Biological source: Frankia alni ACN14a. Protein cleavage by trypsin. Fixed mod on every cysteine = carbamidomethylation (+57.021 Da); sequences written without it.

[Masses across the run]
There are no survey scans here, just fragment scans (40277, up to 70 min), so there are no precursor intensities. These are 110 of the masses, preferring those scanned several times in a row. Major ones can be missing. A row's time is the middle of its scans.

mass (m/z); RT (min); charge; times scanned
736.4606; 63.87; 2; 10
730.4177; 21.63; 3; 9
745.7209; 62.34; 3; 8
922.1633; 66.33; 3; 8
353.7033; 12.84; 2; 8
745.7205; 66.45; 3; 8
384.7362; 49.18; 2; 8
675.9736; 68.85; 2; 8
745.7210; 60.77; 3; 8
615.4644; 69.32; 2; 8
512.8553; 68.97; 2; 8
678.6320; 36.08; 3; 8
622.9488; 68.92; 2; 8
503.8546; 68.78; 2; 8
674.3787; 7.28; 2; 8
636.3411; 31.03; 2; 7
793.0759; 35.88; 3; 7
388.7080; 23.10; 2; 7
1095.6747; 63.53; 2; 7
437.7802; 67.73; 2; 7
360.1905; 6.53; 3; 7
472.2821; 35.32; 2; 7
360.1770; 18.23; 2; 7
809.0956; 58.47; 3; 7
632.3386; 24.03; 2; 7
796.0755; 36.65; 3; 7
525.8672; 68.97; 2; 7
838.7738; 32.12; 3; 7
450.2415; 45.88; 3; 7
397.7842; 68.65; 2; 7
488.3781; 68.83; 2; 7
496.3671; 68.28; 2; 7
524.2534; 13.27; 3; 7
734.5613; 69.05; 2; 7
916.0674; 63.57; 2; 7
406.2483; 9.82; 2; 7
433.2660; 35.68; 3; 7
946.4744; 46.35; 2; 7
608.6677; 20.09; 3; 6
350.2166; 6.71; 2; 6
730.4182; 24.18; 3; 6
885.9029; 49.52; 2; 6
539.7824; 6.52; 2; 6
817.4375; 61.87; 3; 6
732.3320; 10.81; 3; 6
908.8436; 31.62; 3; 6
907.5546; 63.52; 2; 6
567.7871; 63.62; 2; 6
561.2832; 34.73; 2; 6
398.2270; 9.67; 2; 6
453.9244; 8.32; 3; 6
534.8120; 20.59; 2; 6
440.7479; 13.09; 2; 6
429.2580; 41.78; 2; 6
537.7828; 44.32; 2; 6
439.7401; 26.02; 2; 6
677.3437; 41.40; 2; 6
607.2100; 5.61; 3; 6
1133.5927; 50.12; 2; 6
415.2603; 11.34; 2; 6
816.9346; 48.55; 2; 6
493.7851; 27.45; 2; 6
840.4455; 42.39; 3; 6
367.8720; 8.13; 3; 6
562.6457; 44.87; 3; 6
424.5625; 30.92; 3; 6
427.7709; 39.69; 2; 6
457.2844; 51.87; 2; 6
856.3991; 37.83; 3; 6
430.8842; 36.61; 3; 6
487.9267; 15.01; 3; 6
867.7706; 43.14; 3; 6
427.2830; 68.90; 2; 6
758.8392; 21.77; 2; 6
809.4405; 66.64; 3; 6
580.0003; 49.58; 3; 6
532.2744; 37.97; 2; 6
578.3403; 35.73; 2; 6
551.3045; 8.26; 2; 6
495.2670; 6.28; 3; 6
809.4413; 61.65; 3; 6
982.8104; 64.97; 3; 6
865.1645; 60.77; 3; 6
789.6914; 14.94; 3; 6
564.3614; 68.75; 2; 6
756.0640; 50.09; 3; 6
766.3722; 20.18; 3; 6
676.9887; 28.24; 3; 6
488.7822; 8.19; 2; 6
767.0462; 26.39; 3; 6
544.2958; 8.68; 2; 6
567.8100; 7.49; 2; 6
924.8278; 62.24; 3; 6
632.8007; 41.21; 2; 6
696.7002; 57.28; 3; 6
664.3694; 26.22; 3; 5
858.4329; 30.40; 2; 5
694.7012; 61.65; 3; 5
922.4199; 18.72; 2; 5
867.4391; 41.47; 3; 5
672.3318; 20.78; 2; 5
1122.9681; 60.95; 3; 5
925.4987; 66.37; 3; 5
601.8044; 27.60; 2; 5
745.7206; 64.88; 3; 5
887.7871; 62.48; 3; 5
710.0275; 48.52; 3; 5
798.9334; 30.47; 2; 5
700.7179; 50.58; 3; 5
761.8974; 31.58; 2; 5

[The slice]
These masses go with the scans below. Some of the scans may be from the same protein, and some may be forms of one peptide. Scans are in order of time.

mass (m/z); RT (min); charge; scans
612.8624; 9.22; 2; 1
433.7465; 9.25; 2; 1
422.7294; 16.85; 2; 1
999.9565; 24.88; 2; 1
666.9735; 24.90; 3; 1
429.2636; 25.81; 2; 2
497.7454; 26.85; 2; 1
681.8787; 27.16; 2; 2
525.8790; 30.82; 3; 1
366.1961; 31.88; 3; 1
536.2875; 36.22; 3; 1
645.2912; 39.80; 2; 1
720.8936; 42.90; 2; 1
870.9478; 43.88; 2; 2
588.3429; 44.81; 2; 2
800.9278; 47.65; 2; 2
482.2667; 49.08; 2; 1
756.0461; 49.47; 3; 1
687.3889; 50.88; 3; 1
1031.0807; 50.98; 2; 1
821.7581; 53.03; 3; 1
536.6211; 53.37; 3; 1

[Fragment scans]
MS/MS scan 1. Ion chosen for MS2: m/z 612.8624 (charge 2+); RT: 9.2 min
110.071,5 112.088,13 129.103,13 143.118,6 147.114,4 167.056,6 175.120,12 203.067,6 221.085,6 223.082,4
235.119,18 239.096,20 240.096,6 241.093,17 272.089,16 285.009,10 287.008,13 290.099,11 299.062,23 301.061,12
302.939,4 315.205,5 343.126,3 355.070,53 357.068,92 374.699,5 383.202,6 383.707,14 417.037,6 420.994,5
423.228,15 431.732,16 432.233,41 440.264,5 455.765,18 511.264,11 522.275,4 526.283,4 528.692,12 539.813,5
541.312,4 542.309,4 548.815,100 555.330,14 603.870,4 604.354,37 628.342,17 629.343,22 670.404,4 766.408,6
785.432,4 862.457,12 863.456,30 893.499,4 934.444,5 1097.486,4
Peak annotations: 604.354 [p-NH3^2]; 455.765 [b8^2]; 555.330 [b5]; 129.103 [y1-H2O]; 112.088 [imm(R-NH3)]; 143.118 [a2]; 539.813 [b10^2]; 315.205 [y3]; 670.404 [y6]; 893.499 [b8-NH3]; 785.432 [y7]; 147.114 [y1]
Best hit: AVLRDQARPAK, probability 90%
Protein: dTDP-4-dehydrorhamnose reductase (FRAAL1230, Q0RRC9)
Another precursor seems to contribute: SDSAPHSTPAPR (2+), giving 175.120 [y1]; 203.067 [b2]; 290.099 [b3]; 440.264 [y4]; 541.312 [y5]; 628.342 [y6]; 862.457 [y8]

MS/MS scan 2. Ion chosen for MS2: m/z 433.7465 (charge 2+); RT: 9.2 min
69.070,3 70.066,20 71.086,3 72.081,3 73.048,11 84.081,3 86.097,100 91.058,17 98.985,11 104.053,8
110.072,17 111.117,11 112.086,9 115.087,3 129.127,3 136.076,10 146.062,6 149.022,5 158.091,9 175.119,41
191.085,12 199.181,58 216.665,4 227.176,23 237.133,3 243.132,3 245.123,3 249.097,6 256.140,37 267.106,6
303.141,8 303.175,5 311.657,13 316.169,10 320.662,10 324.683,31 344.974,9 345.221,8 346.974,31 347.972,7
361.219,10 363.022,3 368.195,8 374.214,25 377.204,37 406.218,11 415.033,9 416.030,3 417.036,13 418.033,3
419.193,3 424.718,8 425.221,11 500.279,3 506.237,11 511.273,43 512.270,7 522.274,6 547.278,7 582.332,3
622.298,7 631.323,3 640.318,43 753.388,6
Peak annotations: 86.097 [imm(L/I)]; 199.181 [a2]; 511.273 [y4]; 640.318 [y5]; 175.119 [y1]; 256.140 [y4^2]; 377.204 [y6^2]; 374.214 [y3]; 227.176 [b2]; 110.072 [imm(H)]; 311.657 [y5-H2O^2]; 320.662 [y5^2]; 158.091 [y1-NH3]; 112.086 [imm(R-NH3)]; 368.195 [y6-H2O^2]; 267.106 [int(EH)]; 249.097 [int(EH-H2O)]; 303.175 [y2]; 243.132 [int(LE)]
Best hit: ILEHAQR, probability 99%
Protein: TetR-family transcriptional regulator (FRAAL5462, Q0REL3)

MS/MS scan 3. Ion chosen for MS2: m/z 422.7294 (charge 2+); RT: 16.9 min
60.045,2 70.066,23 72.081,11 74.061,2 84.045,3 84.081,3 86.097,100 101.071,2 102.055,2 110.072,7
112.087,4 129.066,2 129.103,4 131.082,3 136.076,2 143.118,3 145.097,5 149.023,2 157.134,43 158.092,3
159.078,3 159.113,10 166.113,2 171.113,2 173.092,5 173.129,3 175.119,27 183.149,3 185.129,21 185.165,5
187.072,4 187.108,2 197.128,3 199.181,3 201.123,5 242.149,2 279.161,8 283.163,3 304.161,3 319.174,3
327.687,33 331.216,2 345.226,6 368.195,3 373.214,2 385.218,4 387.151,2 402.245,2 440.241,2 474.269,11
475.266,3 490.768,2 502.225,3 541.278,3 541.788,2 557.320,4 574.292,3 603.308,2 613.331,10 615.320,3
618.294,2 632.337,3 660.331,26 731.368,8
Peak annotations: 86.097 [imm(L/I)]; 157.134 [a2]; 175.119 [y1]; 660.331 [y6]; 185.129 [b2]; 72.081 [imm(V)]; 474.269 [y4]; 731.368 [y7]; 345.226 [y3]; 112.087 [imm(R-NH3)]; 187.072 [int(GE)]; 84.045 [imm(E-H2O)]; 159.078 [int(GE-CO)]; 158.092 [y1-NH3]; 143.118 [int(AV-CO)]; 101.071 [int(AG-CO)]; 242.149 [b3]; 171.113 [int(AV)]; 129.066 [int(AG)]; 102.055 [imm(E)]; 603.308 [y5]; 387.151 [int(AGEE)]
Best hit: LAGEEAVR, probability 99%
Protein: dTDP-4-dehydrorhamnose reductase (FRAAL1230, Q0RRC9)

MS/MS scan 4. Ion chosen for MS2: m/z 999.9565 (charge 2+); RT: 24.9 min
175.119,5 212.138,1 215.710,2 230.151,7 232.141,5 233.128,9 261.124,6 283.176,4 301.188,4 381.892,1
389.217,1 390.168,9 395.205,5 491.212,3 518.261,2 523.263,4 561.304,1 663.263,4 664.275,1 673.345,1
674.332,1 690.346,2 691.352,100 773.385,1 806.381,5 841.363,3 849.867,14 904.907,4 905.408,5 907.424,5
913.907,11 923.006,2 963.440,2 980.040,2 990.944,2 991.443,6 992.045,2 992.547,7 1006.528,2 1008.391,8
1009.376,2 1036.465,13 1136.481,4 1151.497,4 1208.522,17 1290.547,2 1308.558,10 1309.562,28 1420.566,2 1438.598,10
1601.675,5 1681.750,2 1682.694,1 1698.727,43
Peak annotations: 691.352 [y7]; 1698.727 [y16]; 1309.562 [y13]; 1208.522 [y12]; 849.867 [y16^2]; 1036.465 [y10]; 913.907 [y17^2]; 1308.558 [b12]; 1438.598 [y14]; 233.128 [int(PY-CO)]; 390.168 [int(PYE)]; 230.151 [int(TK)]; 261.124 [int(PY)]; 991.443 [p-NH3^2]; 395.205 [y3]; 1601.675 [y15]; 907.424 [y9]; 806.381 [y8]; 905.408 [y17-NH3^2]; 175.119 [y1]; 232.141 [y2]; 283.176 [b3-H2O]; 663.263 [int(PYETGD)]; 523.263 [y5]; 301.188 [b3]; 1151.497 [y11]; 904.907 [y17-H2O^2]; 491.212 [int(PYET)]; 963.440 [b9]; 690.346 [b6]; 990.944 [p-H2O^2]; 518.261 [int(KPYE)]; 1290.547 [b12-H2O]; 674.332 [y7-NH3]; 561.304 [b5]; 212.138 [int(TK-H2O)]; 773.385 [b7-H2O]; 389.217 [int(KPY)]
Best hit: ATKPYETGDETDPAGAYGR, probability 99%
Protein: dTDP-4-dehydrorhamnose reductase (FRAAL1230, Q0RRC9)

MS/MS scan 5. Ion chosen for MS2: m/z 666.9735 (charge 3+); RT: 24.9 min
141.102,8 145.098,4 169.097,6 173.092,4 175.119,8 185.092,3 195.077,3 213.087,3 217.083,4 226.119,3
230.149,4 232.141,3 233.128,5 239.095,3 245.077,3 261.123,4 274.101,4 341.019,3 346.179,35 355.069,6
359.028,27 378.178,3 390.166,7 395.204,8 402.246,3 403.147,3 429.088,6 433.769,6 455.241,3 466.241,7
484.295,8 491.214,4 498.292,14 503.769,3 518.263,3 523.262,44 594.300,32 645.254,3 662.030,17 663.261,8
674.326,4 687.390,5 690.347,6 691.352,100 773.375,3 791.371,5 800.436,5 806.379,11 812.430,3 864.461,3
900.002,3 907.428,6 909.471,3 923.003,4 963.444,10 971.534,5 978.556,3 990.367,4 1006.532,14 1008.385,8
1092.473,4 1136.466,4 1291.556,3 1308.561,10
Same neutral mass as scan 4, in a different charge state and at about the same time. The peaks in common include scan 4's b12, y1, y2, y3, y5, y7, y8 and y9.
Peak annotations: 691.352 [y7]; 523.262 [y5]; 346.179 [y7^2]; 594.300 [y6]; 806.379 [y8]; 1308.561 [b12]; 963.444 [b9]; 395.204 [y3]; 141.102 [int(PA-CO)]; 663.261 [int(PYETGD)]; 175.119 [y1]; 390.166 [int(PYE)]; 466.241 [y4]; 169.097 [int(PA)]; 907.428 [y9]; 690.347 [b6]; 233.128 [int(PY-CO)]; 491.214 [int(PYET)]; 674.326 [y7-NH3]; 145.098 [a2]; 261.123 [int(PY)]; 230.149 [int(TK)]; 217.083 [int(TD)]; 173.092 [b2]; 274.101 [int(TGD)]; 245.077 [int(DE)]; 232.141 [y2]; 213.087 [int(DP)]; 226.119 [int(PAG)]; 403.147 [int(ETGD)]; 378.178 [y3-NH3]; 185.092 [int(DP-CO)]; 518.263 [int(KPYE)]
Best hit: ATKPYETGDETDPAGAYGR, probability 99%
Protein: dTDP-4-dehydrorhamnose reductase (FRAAL1230, Q0RRC9)

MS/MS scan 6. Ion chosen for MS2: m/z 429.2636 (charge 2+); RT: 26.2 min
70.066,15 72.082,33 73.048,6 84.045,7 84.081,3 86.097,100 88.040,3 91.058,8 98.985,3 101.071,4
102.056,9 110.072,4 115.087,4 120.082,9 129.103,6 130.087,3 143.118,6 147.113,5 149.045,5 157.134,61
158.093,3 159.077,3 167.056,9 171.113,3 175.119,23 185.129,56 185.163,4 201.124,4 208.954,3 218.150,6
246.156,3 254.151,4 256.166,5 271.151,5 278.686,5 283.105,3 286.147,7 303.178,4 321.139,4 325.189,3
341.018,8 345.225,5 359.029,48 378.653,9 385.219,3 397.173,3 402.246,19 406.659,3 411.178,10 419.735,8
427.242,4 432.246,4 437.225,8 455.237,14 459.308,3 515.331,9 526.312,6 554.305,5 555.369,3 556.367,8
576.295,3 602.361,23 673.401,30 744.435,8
Peak annotations: 86.097 [imm(L/I)]; 157.134 [a2]; 185.129 [b2]; 72.082 [imm(V)]; 673.401 [y6]; 602.361 [y5]; 175.119 [y1]; 402.246 [y3]; 515.331 [y4]; 744.435 [y7]; 84.045 [imm(Q-NH3)]; 256.166 [b3]; 303.178 [y2]; 201.124 [int(SI)]; 101.071 [imm(Q)]; 159.077 [int(AS)]; 158.093 [y1-NH3]; 385.219 [y3-NH3]; 325.189 [b4-H2O]
Best hit: LAASIVQR, probability 99%
Protein: TetR-family transcriptional regulator (FRAAL5462, Q0REL3)

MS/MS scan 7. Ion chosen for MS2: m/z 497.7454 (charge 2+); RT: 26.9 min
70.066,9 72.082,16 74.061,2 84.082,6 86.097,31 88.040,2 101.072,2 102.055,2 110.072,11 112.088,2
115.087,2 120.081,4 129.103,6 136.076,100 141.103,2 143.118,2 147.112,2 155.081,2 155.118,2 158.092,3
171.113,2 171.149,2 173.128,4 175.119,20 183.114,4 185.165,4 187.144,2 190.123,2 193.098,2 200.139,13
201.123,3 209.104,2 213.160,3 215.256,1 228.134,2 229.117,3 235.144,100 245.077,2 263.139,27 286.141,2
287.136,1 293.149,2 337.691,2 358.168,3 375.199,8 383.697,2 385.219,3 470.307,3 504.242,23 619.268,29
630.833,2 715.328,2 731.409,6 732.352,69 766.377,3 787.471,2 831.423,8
Peak annotations: 136.076 [imm(Y)]; 235.144 [a2]; 732.352 [y6]; 86.097 [imm(L/I)]; 619.268 [y5]; 263.139 [b2]; 504.242 [y4]; 175.119 [y1]; 72.082 [imm(V)]; 375.199 [y3]; 831.423 [y7]; 185.165 [int(VI-CO)]; 358.168 [y3-NH3]; 229.117 [int(ID)]; 201.123 [int(ID-CO)]; 158.092 [y1-NH3]; 213.160 [int(VI)]; 112.088 [imm(R-NH3)]; 102.055 [imm(E)]; 245.077 [int(DE)]; 715.328 [y6-NH3]; 88.040 [imm(D)]; 287.136 [y2-NH3]
Best hit: YVIDEAER, probability 99%
Protein: Bifunctional protein FolD 1 (folD1, Q0RNE2)

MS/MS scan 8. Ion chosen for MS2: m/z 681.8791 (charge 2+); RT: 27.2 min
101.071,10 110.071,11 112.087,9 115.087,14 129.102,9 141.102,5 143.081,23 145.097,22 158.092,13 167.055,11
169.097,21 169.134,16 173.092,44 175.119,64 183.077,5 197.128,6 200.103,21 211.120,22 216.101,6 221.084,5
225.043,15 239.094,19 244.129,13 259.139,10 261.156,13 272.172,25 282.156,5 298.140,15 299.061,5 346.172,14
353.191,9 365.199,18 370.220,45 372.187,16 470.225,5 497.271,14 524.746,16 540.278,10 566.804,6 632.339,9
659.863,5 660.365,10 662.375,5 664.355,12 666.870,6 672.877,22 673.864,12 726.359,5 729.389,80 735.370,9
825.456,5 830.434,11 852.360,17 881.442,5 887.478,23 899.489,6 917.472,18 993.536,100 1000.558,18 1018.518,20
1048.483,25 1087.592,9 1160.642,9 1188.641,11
Peak annotations: 993.536 [y9]; 175.119 [y1]; 370.220 [b4]; 143.081 [b2]; 887.478 [b9]; 672.877 [p-H2O^2]; 1000.558 [b10]; 115.087 [a2]; 346.172 [y3-NH3]; 497.271 [y9^2]; 158.092 [y1-NH3]; 1188.641 [b12]; 259.139 [y2-NH3]; 1087.592 [b11]; 112.087 [imm(R-NH3)]; 353.191 [b4-NH3]; 1160.642 [a12]; 566.804 [y10-NH3^2]; 825.456 [y7]; 662.375 [y6]
Best hit: AAARPAYSVLSTR, probability 99%
Protein: dTDP-4-dehydrorhamnose reductase (FRAAL1230, Q0RRC9)

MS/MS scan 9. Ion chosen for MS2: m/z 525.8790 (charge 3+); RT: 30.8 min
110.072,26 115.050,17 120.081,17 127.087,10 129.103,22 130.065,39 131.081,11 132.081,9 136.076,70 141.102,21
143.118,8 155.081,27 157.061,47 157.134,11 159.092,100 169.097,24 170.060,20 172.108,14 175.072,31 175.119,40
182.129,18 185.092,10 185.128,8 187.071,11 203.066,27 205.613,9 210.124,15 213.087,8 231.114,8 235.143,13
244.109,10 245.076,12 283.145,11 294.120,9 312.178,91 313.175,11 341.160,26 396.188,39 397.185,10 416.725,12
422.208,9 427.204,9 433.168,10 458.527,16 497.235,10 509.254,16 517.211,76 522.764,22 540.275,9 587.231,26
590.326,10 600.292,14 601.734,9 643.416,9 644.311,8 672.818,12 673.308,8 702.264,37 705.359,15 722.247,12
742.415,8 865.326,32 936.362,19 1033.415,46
Peak annotations: 159.092 [imm(W)]; 312.178 [y2]; 517.211 [y8^2]; 136.076 [imm(Y)]; 1033.415 [y8]; 175.119 [y1]; 702.264 [y5]; 865.326 [y6]; 175.072 [a2]; 203.066 [b2]; 155.081 [int(PG)]; 587.231 [y4]; 110.072 [imm(H)]; 341.160 [int(PGW)]; 169.097 [int(PA)]; 141.102 [int(PA-CO)]; 936.362 [y7]; 509.254 [int(PGWPA)]; 458.527 [y11^3]; 722.247 [int(PAYDCD)]; 127.087 [int(PG-CO)]; 433.168 [y6^2]; 185.092 [int(DP-CO)]; 244.109 [int(GW)]; 294.120 [y4^2]; 427.204 [y3]; 601.734 [y9-NH3^2]; 213.087 [int(DP)]
Best hit: SDPGWPAYDCDHR, probability 99%
Protein: Carboxylic ester hydrolase (FRAAL0556, Q0RT70)

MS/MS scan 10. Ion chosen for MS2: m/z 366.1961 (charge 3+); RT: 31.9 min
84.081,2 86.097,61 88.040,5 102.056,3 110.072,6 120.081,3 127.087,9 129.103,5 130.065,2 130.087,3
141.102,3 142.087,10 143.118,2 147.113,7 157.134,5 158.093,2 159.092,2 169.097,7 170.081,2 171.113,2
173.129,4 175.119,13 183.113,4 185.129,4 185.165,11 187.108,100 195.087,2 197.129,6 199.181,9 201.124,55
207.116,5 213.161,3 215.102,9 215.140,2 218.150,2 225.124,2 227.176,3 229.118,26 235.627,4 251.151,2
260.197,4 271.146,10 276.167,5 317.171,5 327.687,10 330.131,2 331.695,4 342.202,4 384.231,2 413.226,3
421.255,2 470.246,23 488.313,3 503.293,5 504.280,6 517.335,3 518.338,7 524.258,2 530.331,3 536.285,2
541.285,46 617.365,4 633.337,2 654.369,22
Peak annotations: 187.108 [a2]; 86.097 [imm(L/I)]; 201.124 [int(DL-CO)]; 541.285 [y5]; 229.118 [int(DL)]; 470.246 [y4]; 654.369 [y6]; 175.119 [y1]; 327.687 [y6^2]; 271.146 [y5^2]; 215.102 [b2]; 199.181 [int(LL-CO)]; 110.072 [imm(H)]; 88.040 [a1]; 276.167 [y2]; 157.134 [int(LA-CO)]; 207.116 [y3^2]; 235.627 [y4^2]; 342.202 [int(DLL)]; 185.129 [int(LA)]; 413.226 [y3]; 227.176 [int(LL)]; 330.131 [b3]; 195.087 [int(GH)]; 384.231 [y7^2]; 524.258 [y5-NH3]; 158.093 [y1-NH3]
Best hit: DVDLLAGHTR, probability 99%
Protein: Carboxylic ester hydrolase (FRAAL0556, Q0RT70)

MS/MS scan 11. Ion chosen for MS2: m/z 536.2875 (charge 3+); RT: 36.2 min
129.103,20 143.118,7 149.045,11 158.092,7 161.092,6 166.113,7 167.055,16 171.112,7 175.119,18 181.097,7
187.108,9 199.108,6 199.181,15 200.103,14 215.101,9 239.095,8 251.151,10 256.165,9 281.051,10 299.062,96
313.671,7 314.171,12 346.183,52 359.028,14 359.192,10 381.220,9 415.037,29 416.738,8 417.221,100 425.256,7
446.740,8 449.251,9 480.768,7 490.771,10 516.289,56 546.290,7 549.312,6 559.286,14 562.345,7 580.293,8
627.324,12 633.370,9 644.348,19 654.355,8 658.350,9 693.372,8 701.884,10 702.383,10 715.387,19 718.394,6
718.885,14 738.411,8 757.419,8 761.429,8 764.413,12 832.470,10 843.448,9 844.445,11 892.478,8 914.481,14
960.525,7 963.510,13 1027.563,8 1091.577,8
Peak annotations: 417.221 [y5]; 516.289 [y6]; 346.183 [y4]; 644.348 [y7]; 715.387 [y8]; 175.119 [y1]; 914.481 [y10]; 200.103 [int(AQ)]; 963.510 [b9]; 627.324 [y7-NH3]; 764.413 [b7]; 251.151 [int(LH)]; 449.251 [int(PTLH)]; 633.370 [int(PTLHLA)]; 843.448 [y9]; 580.293 [b5]; 446.740 [b8^2]; 738.411 [y15^2]; 693.372 [b6]; 1091.577 [b10]; 892.478 [b8]; 1027.563 [y11]; 158.092 [y1-NH3]; 143.118 [int(VA-CO)]; 171.112 [int(VA)]; 181.097 [int(PT-H2O)]; 546.290 [b10^2]; 199.108 [int(PT)]
Best hit: MPTLHLAQAQVAGGGR, probability 99%
Protein: Carboxylic ester hydrolase (FRAAL0556, Q0RT70)

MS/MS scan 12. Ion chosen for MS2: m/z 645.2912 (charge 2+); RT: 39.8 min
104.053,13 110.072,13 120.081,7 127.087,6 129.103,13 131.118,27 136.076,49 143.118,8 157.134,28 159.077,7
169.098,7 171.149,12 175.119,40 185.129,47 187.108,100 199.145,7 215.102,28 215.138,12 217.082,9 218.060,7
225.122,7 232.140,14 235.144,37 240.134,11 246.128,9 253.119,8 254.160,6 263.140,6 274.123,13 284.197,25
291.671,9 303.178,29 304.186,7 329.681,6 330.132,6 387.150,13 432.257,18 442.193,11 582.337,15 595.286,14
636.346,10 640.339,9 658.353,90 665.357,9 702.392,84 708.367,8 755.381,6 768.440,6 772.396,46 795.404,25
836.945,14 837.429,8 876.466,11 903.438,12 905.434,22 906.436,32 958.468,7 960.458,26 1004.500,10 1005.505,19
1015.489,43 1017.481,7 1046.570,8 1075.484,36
Peak annotations: 187.108 [a2]; 658.353 [y6]; 772.396 [y7]; 175.119 [y1]; 1075.484 [y10]; 215.102 [b2]; 960.458 [y9]; 432.257 [y4]; 232.140 [y2]; 387.150 [b4]; 104.053 [imm(M)]; 903.438 [y8]; 640.339 [y6-H2O]; 330.132 [b3]; 329.681 [y6^2]
Best hit: DVDGMNPESLGR, probability 99%
Protein: Bifunctional protein FolD 1 (folD1, Q0RNE2)

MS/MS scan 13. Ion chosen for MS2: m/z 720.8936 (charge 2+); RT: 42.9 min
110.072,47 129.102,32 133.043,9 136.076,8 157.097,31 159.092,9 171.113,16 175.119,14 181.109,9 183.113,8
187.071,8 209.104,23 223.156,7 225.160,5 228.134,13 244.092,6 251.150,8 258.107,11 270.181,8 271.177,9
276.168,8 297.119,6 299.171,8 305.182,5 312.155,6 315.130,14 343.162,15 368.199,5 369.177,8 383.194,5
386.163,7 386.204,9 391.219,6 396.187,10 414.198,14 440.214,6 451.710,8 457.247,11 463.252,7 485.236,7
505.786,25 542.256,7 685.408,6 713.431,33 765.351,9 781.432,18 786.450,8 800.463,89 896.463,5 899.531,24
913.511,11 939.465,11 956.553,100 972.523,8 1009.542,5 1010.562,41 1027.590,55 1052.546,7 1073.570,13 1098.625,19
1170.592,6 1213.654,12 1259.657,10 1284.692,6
Peak annotations: 956.553 [y9]; 800.463 [y7]; 1027.590 [y10]; 1010.562 [y10-NH3]; 713.431 [y6]; 129.102 [a2]; 157.097 [b2]; 505.786 [y10-NH3^2]; 899.531 [y8]; 1098.625 [y11]; 171.113 [int(VA)]; 343.162 [b4]; 414.198 [b5]; 315.130 [int(DAAG)]; 175.119 [y1]; 228.134 [b3]; 1213.654 [y12]; 258.107 [int(ADA)]; 396.187 [b5-H2O]; 386.204 [a5]; 276.168 [y2]; 187.071 [int(AD)]; 299.171 [int(AAGV)]; 485.236 [b6]; 1052.546 [b12]; 542.256 [b7]; 1284.692 [y13]
Best hit: GVADAAGVSPNLITR, probability 99%
Protein: TetR-family transcriptional regulator (FRAAL5462, Q0REL3)

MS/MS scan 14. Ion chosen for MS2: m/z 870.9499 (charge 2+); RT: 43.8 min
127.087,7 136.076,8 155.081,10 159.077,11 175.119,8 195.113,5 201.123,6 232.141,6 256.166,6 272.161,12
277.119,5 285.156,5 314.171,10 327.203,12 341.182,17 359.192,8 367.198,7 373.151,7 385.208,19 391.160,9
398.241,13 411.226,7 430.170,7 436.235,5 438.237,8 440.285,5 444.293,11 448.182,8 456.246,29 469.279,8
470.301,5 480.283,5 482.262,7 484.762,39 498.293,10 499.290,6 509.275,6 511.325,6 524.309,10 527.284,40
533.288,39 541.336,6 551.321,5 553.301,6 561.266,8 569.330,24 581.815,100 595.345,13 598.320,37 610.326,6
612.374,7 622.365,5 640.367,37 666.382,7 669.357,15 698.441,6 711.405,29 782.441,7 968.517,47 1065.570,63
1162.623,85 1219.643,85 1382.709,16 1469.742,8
Peak annotations: 581.815 [y11^2]; 1162.623 [y11]; 1219.643 [y12]; 1065.570 [y10]; 968.517 [y9]; 484.762 [y9^2]; 533.288 [y10^2]; 385.208 [int(DVLG)]; 341.182 [b4-H2O]; 1382.709 [y13]; 272.161 [b3]; 444.293 [y4]; 159.077 [b2]; 155.081 [int(GP)]; 1469.742 [y14]; 561.266 [b6-H2O]; 175.119 [y1]; 136.076 [imm(Y)]; 359.192 [b4]; 127.087 [int(GP-CO)]; 201.123 [int(LS)]; 232.141 [y2]; 610.326 [y12^2]; 195.113 [int(PP)]; 436.235 [y8^2]
Best hit: SALSYGPPPPQSDVLGR, probability 99%
Protein: Carboxylic ester hydrolase (FRAAL0556, Q0RT70)

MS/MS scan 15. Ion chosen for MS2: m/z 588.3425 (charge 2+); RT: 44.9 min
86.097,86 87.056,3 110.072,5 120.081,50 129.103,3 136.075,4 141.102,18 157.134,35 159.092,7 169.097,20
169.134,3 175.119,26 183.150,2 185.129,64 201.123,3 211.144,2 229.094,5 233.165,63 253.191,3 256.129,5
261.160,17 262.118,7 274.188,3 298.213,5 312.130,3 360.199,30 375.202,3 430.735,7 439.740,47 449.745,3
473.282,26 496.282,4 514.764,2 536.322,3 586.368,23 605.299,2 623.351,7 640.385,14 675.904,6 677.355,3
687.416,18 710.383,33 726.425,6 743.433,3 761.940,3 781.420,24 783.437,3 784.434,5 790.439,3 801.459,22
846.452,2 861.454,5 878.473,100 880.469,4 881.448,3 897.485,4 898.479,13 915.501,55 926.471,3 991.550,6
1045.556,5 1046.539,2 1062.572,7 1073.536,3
Peak annotations: 878.473 [y8]; 86.097 [imm(L/I)]; 185.129 [b2]; 439.740 [y8^2]; 157.134 [a2]; 710.383 [y6]; 175.119 [y1]; 781.420 [y7]; 169.097 [int(PA)]; 141.102 [int(PA-CO)]; 623.351 [y5]; 430.735 [y8-H2O^2]; 991.550 [y9]; 861.454 [y8-NH3]; 298.213 [b3]; 256.129 [int(PAS)]; 136.075 [imm(Y)]; 496.282 [y9^2]; 536.322 [y4]; 274.188 [y2]; 211.144 [int(LP)]; 183.150 [int(LP-CO)]
Best hit: ALLPASSYVVR, probability 99%
Protein: dTDP-4-dehydrorhamnose reductase (FRAAL1230, Q0RRC9)
Another precursor seems to contribute: LFNNTLLGQR (2+), giving 261.160 [b2]; 360.199 [y3]; 375.202 [b3]; 473.282 [y4]; 586.368 [y5]; 687.416 [y6]; 801.459 [y7]; 915.501 [y8]; 1062.572 [y9]

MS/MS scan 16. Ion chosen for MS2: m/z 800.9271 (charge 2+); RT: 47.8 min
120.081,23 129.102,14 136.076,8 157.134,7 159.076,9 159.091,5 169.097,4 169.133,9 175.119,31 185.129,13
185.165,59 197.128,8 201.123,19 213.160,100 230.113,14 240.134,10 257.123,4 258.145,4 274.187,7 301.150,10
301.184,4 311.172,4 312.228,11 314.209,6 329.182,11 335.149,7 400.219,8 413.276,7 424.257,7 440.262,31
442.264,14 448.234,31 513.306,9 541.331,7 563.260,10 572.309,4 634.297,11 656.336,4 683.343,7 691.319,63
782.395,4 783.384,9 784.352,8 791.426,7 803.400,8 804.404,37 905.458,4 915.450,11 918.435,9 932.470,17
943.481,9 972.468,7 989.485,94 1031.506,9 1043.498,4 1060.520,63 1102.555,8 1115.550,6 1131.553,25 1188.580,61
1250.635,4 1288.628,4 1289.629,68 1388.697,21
Peak annotations: 213.160 [b2]; 989.485 [y9]; 1289.629 [y13]; 691.319 [y6]; 1060.520 [y10]; 1188.580 [y12]; 185.165 [a2]; 804.404 [y7]; 175.119 [y1]; 448.234 [y3]; 1131.553 [y11]; 1388.697 [y14]; 201.123 [int(VT)]; 932.470 [y8]; 230.113 [int(TGA)]; 634.297 [y5]; 329.182 [int(VTGA)]; 312.228 [b3]; 563.260 [y4]; 240.134 [int(VTG-H2O)]; 301.150 [int(TGAA)]; 159.076 [int(TG)]; 335.149 [y2]; 541.331 [b6]; 413.276 [b4]; 314.209 [int(LVT)]; 258.145 [int(VTG)]; 1043.498 [y10-NH3]; 257.123 [int(AGQ)]
Best hit: VLVTGAAGQLGADLCR, probability 99%
Protein: dTDP-4-dehydrorhamnose reductase (FRAAL1230, Q0RRC9)

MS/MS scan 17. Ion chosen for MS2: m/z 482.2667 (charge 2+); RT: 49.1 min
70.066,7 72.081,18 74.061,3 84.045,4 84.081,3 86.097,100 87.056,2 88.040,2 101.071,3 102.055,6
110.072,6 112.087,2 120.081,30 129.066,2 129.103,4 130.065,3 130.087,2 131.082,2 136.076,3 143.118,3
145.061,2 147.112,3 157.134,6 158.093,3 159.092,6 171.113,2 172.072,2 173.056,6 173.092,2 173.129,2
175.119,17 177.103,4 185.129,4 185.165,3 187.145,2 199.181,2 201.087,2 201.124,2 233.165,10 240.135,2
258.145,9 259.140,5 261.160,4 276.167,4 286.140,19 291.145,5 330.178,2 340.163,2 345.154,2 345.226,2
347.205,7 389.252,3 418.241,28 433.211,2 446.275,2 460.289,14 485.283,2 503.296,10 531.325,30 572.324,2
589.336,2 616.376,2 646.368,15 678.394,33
Peak annotations: 86.097 [imm(L/I)]; 678.394 [y6]; 531.325 [y5]; 120.081 [imm(F)]; 418.241 [y4]; 286.140 [b3]; 175.119 [y1]; 233.165 [int(LF-CO)]; 258.145 [a3]; 347.205 [y3]; 157.134 [int(LA-CO)]; 173.056 [b2]; 259.140 [y2-NH3]; 261.160 [int(LF)]; 276.167 [y2]; 185.129 [int(LA)]; 74.061 [imm(T)]; 158.093 [y1-NH3]; 143.118 [int(GL-CO)]; 173.092 [int(AT)]; 88.040 [a1]; 330.178 [y3-NH3]; 112.087 [imm(R-NH3)]; 171.113 [int(GL)]; 433.211 [b4]; 145.061 [a2]
Best hit: DGLFLAATR, probability 99%
Protein: TetR-family transcriptional regulator (FRAAL5462, Q0REL3)
Another precursor seems to contribute: GGGFWALTR (2+), giving 172.072 [b3]; 389.252 [y3]; 460.289 [y4]; 646.368 [y5]

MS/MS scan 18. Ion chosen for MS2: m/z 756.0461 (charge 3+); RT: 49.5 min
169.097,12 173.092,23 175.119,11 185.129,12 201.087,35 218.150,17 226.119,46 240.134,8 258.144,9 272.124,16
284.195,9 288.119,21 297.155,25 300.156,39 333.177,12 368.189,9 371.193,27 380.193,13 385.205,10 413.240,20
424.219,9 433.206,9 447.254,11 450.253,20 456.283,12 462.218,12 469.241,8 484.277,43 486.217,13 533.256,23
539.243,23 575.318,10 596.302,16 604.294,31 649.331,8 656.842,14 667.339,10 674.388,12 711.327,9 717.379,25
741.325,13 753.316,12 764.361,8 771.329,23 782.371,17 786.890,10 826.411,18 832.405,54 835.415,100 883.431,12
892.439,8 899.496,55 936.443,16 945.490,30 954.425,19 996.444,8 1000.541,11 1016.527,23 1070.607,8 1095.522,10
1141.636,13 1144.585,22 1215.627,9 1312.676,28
Peak annotations: 832.405 [y8]; 226.119 [int(PAG)]; 604.294 [y6]; 945.490 [y9]; 1312.676 [y14]; 371.193 [int(AALD)]; 717.379 [y7]; 297.155 [int(PQA)]; 533.256 [y5]; 173.092 [b2]; 1016.527 [y10]; 1144.585 [y12]; 288.119 [b3]; 782.371 [b8]; 218.150 [y2]; 596.302 [int(PTPQAT)]; 936.443 [b10-H2O]; 272.124 [int(AAE)]; 656.842 [y14^2]; 486.217 [b5]; 333.177 [y3]; 462.218 [y4]; 385.205 [int(LAAE)]; 424.219 [int(PTPQ)]; 1215.627 [y13]; 711.327 [b7]; 764.361 [b8-H2O]; 469.241 [int(PQATA)]; 240.134 [int(APA)]
Best hit: TADPTPQATAPAGAALDLAAEDAK, probability 99%
Protein: Cytidine deaminase (Cytidine aminohydrolase) (CDA) (FRAAL2012, Q0RP72)
Another precursor seems to contribute: AEVIAIPPGTADMTPQVQTAQK (3+), giving 201.087 [b2]; 300.156 [b3]; 413.240 [b4]; 447.254 [y4]; 484.277 [b5]; 575.318 [y5]; 674.388 [y6]; 899.496 [y8]; 1000.541 [y9]

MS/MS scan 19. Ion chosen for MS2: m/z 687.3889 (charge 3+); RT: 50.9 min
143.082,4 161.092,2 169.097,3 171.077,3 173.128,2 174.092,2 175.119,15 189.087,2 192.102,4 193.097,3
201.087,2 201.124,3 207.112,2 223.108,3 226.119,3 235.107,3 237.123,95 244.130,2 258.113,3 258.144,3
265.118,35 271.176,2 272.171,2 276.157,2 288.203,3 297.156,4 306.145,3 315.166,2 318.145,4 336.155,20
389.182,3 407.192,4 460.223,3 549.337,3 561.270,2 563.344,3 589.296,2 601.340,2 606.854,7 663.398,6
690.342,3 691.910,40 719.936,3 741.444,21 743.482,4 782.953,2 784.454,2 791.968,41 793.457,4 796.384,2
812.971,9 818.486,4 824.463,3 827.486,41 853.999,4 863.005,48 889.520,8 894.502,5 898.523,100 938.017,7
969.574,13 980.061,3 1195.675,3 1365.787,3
Peak annotations: 898.523 [y18^2]; 237.123 [a2]; 863.005 [y17^2]; 827.486 [y16^2]; 791.968 [y15^2]; 691.910 [y13^2]; 265.118 [b2]; 741.444 [y14^2]; 336.155 [b3]; 175.119 [y1]; 969.574 [y9]; 889.520 [y18-H2O^2]; 606.854 [y11^2]; 663.398 [y12^2]; 407.192 [b4]; 318.145 [b3-H2O]; 818.486 [y16-H2O^2]; 143.082 [int(AA)]; 853.999 [y17-H2O^2]; 743.482 [y7]; 288.203 [y2]; 1195.675 [y11-NH3]; 563.344 [y10^2]; 1365.787 [y13-NH3]; 389.182 [b4-H2O]; 258.144 [int(TVG)]; 980.061 [y19^2]; 306.145 [int(YAA)]; 201.124 [int(TV)]; 235.107 [int(YA)]; 460.223 [b5-H2O]; 226.119 [int(AAT-H2O)]; 207.112 [int(YA-CO)]; 271.176 [y2-NH3]; 173.128 [int(TV-CO)]; 244.130 [int(AAT)]; 315.166 [int(AAAT)]; 561.270 [b6-H2O]
Best hit: TYAAATVGLSRPELAISALR, probability 99%
Protein: Cytidine deaminase (Cytidine aminohydrolase) (CDA) (FRAAL2012, Q0RP72)

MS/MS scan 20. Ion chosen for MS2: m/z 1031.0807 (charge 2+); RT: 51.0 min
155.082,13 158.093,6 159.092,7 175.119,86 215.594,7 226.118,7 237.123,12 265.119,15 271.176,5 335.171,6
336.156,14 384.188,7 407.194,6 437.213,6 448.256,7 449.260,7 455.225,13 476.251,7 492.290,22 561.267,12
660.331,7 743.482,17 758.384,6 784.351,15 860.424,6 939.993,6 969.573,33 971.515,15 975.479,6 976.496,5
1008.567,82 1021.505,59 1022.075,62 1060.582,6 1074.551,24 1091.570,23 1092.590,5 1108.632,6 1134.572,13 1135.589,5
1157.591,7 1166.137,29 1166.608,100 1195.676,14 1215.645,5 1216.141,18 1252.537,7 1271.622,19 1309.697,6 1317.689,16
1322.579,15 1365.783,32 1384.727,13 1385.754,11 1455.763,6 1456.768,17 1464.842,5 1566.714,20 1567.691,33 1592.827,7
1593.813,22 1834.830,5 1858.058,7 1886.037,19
Peak annotations: 175.119 [y1]; 1022.075 [p-NH3^2]; 969.573 [y9]; 1365.783 [y13-NH3]; 1074.551 [b11-NH3]; 1886.037 [b19]; 743.482 [y7]; 1317.689 [b13]; 265.119 [b2]; 336.156 [b3]; 1195.676 [y11-NH3]; 237.123 [a2]; 561.267 [b6-H2O]; 660.331 [b7-H2O]; 1858.058 [a19]; 407.194 [b4]; 158.093 [y1-NH3]; 1464.842 [y14-NH3]; 271.176 [y2-NH3]
Best hit: TYAAATVGLSRPELAISALR as its M+1 isotope, probability 90%
Protein: Cytidine deaminase (Cytidine aminohydrolase) (CDA) (FRAAL2012, Q0RP72)

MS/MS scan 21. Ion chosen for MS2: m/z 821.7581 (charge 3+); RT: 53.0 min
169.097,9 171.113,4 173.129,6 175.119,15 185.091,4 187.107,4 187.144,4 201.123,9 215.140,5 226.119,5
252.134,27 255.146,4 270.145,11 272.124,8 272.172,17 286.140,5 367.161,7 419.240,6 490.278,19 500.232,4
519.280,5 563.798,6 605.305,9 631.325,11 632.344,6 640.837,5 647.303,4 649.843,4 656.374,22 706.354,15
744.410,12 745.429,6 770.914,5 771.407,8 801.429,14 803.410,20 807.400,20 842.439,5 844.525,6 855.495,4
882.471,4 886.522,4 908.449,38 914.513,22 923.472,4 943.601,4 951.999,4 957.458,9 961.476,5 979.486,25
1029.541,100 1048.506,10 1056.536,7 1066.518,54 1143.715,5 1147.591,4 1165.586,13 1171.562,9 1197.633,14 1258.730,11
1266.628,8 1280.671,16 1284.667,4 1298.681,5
Peak annotations: 1029.541 [b9]; 1066.518 [y10]; 908.449 [y8]; 252.134 [int(PAT-H2O)]; 979.486 [y9]; 914.513 [b8]; 807.400 [y7]; 490.278 [y4]; 272.172 [y2]; 1280.671 [b12-H2O]; 175.119 [y1]; 706.354 [y6]; 1197.633 [b11]; 801.429 [b7]; 1165.586 [y11]; 744.410 [b6]; 631.325 [b5]; 270.145 [int(PAT)]; 1048.506 [y10-H2O]; 201.123 [b3^2]; 169.097 [int(PA)]; 605.305 [y5]; 1266.628 [y12]; 419.240 [y3]; 563.798 [b10^2]; 286.140 [int(GLD)]; 640.837 [b12-H2O^2]; 961.476 [y9-H2O]; 1298.681 [b12]; 255.146 [y2-NH3]; 886.522 [a8]; 171.113 [int(IG)]; 649.843 [b12^2]; 187.107 [int(VS)]
Best hit: RIMTEIGLDPATVSATTTDAFPR, probability 99%
Protein: dTDP-4-dehydrorhamnose reductase (FRAAL1230, Q0RRC9)

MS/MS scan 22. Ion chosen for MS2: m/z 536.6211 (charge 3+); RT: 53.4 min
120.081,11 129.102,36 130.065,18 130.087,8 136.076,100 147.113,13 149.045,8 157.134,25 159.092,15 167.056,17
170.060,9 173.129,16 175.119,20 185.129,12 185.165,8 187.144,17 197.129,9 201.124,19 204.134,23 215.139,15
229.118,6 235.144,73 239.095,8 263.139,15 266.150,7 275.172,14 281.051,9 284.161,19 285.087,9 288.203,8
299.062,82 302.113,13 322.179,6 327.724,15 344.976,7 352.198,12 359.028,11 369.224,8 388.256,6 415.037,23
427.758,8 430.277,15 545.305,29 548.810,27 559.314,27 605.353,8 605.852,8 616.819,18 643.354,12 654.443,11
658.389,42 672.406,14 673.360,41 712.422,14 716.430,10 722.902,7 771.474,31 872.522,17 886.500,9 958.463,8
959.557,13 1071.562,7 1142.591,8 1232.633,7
Peak annotations: 136.076 [imm(Y)]; 235.144 [a2]; 673.360 [y12^2]; 129.102 [y1-H2O]; 204.134 [y2]; 616.819 [y11^2]; 263.139 [b2]; 275.172 [y3]; 147.113 [y1]; 958.463 [b8-H2O]; 130.087 [y1-NH3]; 1232.633 [y11]; 722.902 [y13^2]; 388.256 [y4]
Best hit: YVIDEAERLMLAGK, probability 99%
Protein: Bifunctional protein FolD 1 (folD1, Q0RNE2)

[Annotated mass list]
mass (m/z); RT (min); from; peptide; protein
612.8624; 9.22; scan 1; AVLRDQARPAK; dTDP-4-dehydrorhamnose reductase (Q0RRC9)
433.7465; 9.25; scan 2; ILEHAQR; TetR-family transcriptional regulator (Q0REL3)
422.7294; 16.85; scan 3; LAGEEAVR; dTDP-4-dehydrorhamnose reductase (Q0RRC9)
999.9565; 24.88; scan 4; ATKPYETGDETDPAGAYGR; dTDP-4-dehydrorhamnose reductase (Q0RRC9)
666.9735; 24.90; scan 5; ATKPYETGDETDPAGAYGR; dTDP-4-dehydrorhamnose reductase (Q0RRC9)
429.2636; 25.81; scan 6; LAASIVQR; TetR-family transcriptional regulator (Q0REL3)
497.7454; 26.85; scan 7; YVIDEAER; folD1
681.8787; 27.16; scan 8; AAARPAYSVLSTR; dTDP-4-dehydrorhamnose reductase (Q0RRC9)
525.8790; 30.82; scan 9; SDPGWPAYDCDHR; Carboxylic ester hydrolase (Q0RT70)
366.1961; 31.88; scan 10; DVDLLAGHTR; Carboxylic ester hydrolase (Q0RT70)
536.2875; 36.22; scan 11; MPTLHLAQAQVAGGGR; Carboxylic ester hydrolase (Q0RT70)
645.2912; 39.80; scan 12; DVDGMNPESLGR; folD1
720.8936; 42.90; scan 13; GVADAAGVSPNLITR; TetR-family transcriptional regulator (Q0REL3)
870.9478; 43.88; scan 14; SALSYGPPPPQSDVLGR; Carboxylic ester hydrolase (Q0RT70)
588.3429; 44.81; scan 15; ALLPASSYVVR; dTDP-4-dehydrorhamnose reductase (Q0RRC9)
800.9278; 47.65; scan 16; VLVTGAAGQLGADLCR; dTDP-4-dehydrorhamnose reductase (Q0RRC9)
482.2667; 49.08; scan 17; DGLFLAATR; TetR-family transcriptional regulator (Q0REL3)
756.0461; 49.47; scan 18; TADPTPQATAPAGAALDLAAEDAK; Cytidine deaminase (Cytidine aminohydrolase) (CDA) (Q0RP72)
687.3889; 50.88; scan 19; TYAAATVGLSRPELAISALR; Cytidine deaminase (Cytidine aminohydrolase) (CDA) (Q0RP72)
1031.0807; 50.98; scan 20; TYAAATVGLSRPELAISALR as its M+1 isotope; Cytidine deaminase (Cytidine aminohydrolase) (CDA) (Q0RP72)
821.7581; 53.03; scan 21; RIMTEIGLDPATVSATTTDAFPR; dTDP-4-dehydrorhamnose reductase (Q0RRC9)
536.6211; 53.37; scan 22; YVIDEAERLMLAGK; folD1

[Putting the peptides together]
- Scans 1, 3, 4, 5, 8, 15, 16 and 21: 7 peptides of dTDP-4-dehydrorhamnose reductase (FRAAL1230, Q0RRC9). These scans cover residues 3-18, 52-62, 123-141, 144-162 and 237-272 of its 302 residues.
- Scans 2, 6, 13 and 17: 4 peptides of TetR-family transcriptional regulator (FRAAL5462, Q0REL3). These scans cover residues 19-25, 39-53, 59-67 and 87-94 of its 192 residues.
- Scans 7, 12 and 22: 3 peptides of Bifunctional protein FolD 1 (folD1, Q0RNE2). These scans cover residues 16-29 and 114-125 of its 276 residues.
- Scans 9, 10, 11 and 14: 4 peptides of Carboxylic ester hydrolase (FRAAL0556, Q0RT70). These scans cover residues 146-162, 400-409, 471-486 and 553-565 of its 601 residues.
- Scans 18, 19 and 20: 2 peptides of Cytidine deaminase (Cytidine aminohydrolase) (CDA) (FRAAL2012, Q0RP72). These scans cover residues 2-25 and 57-76 of its 134 residues.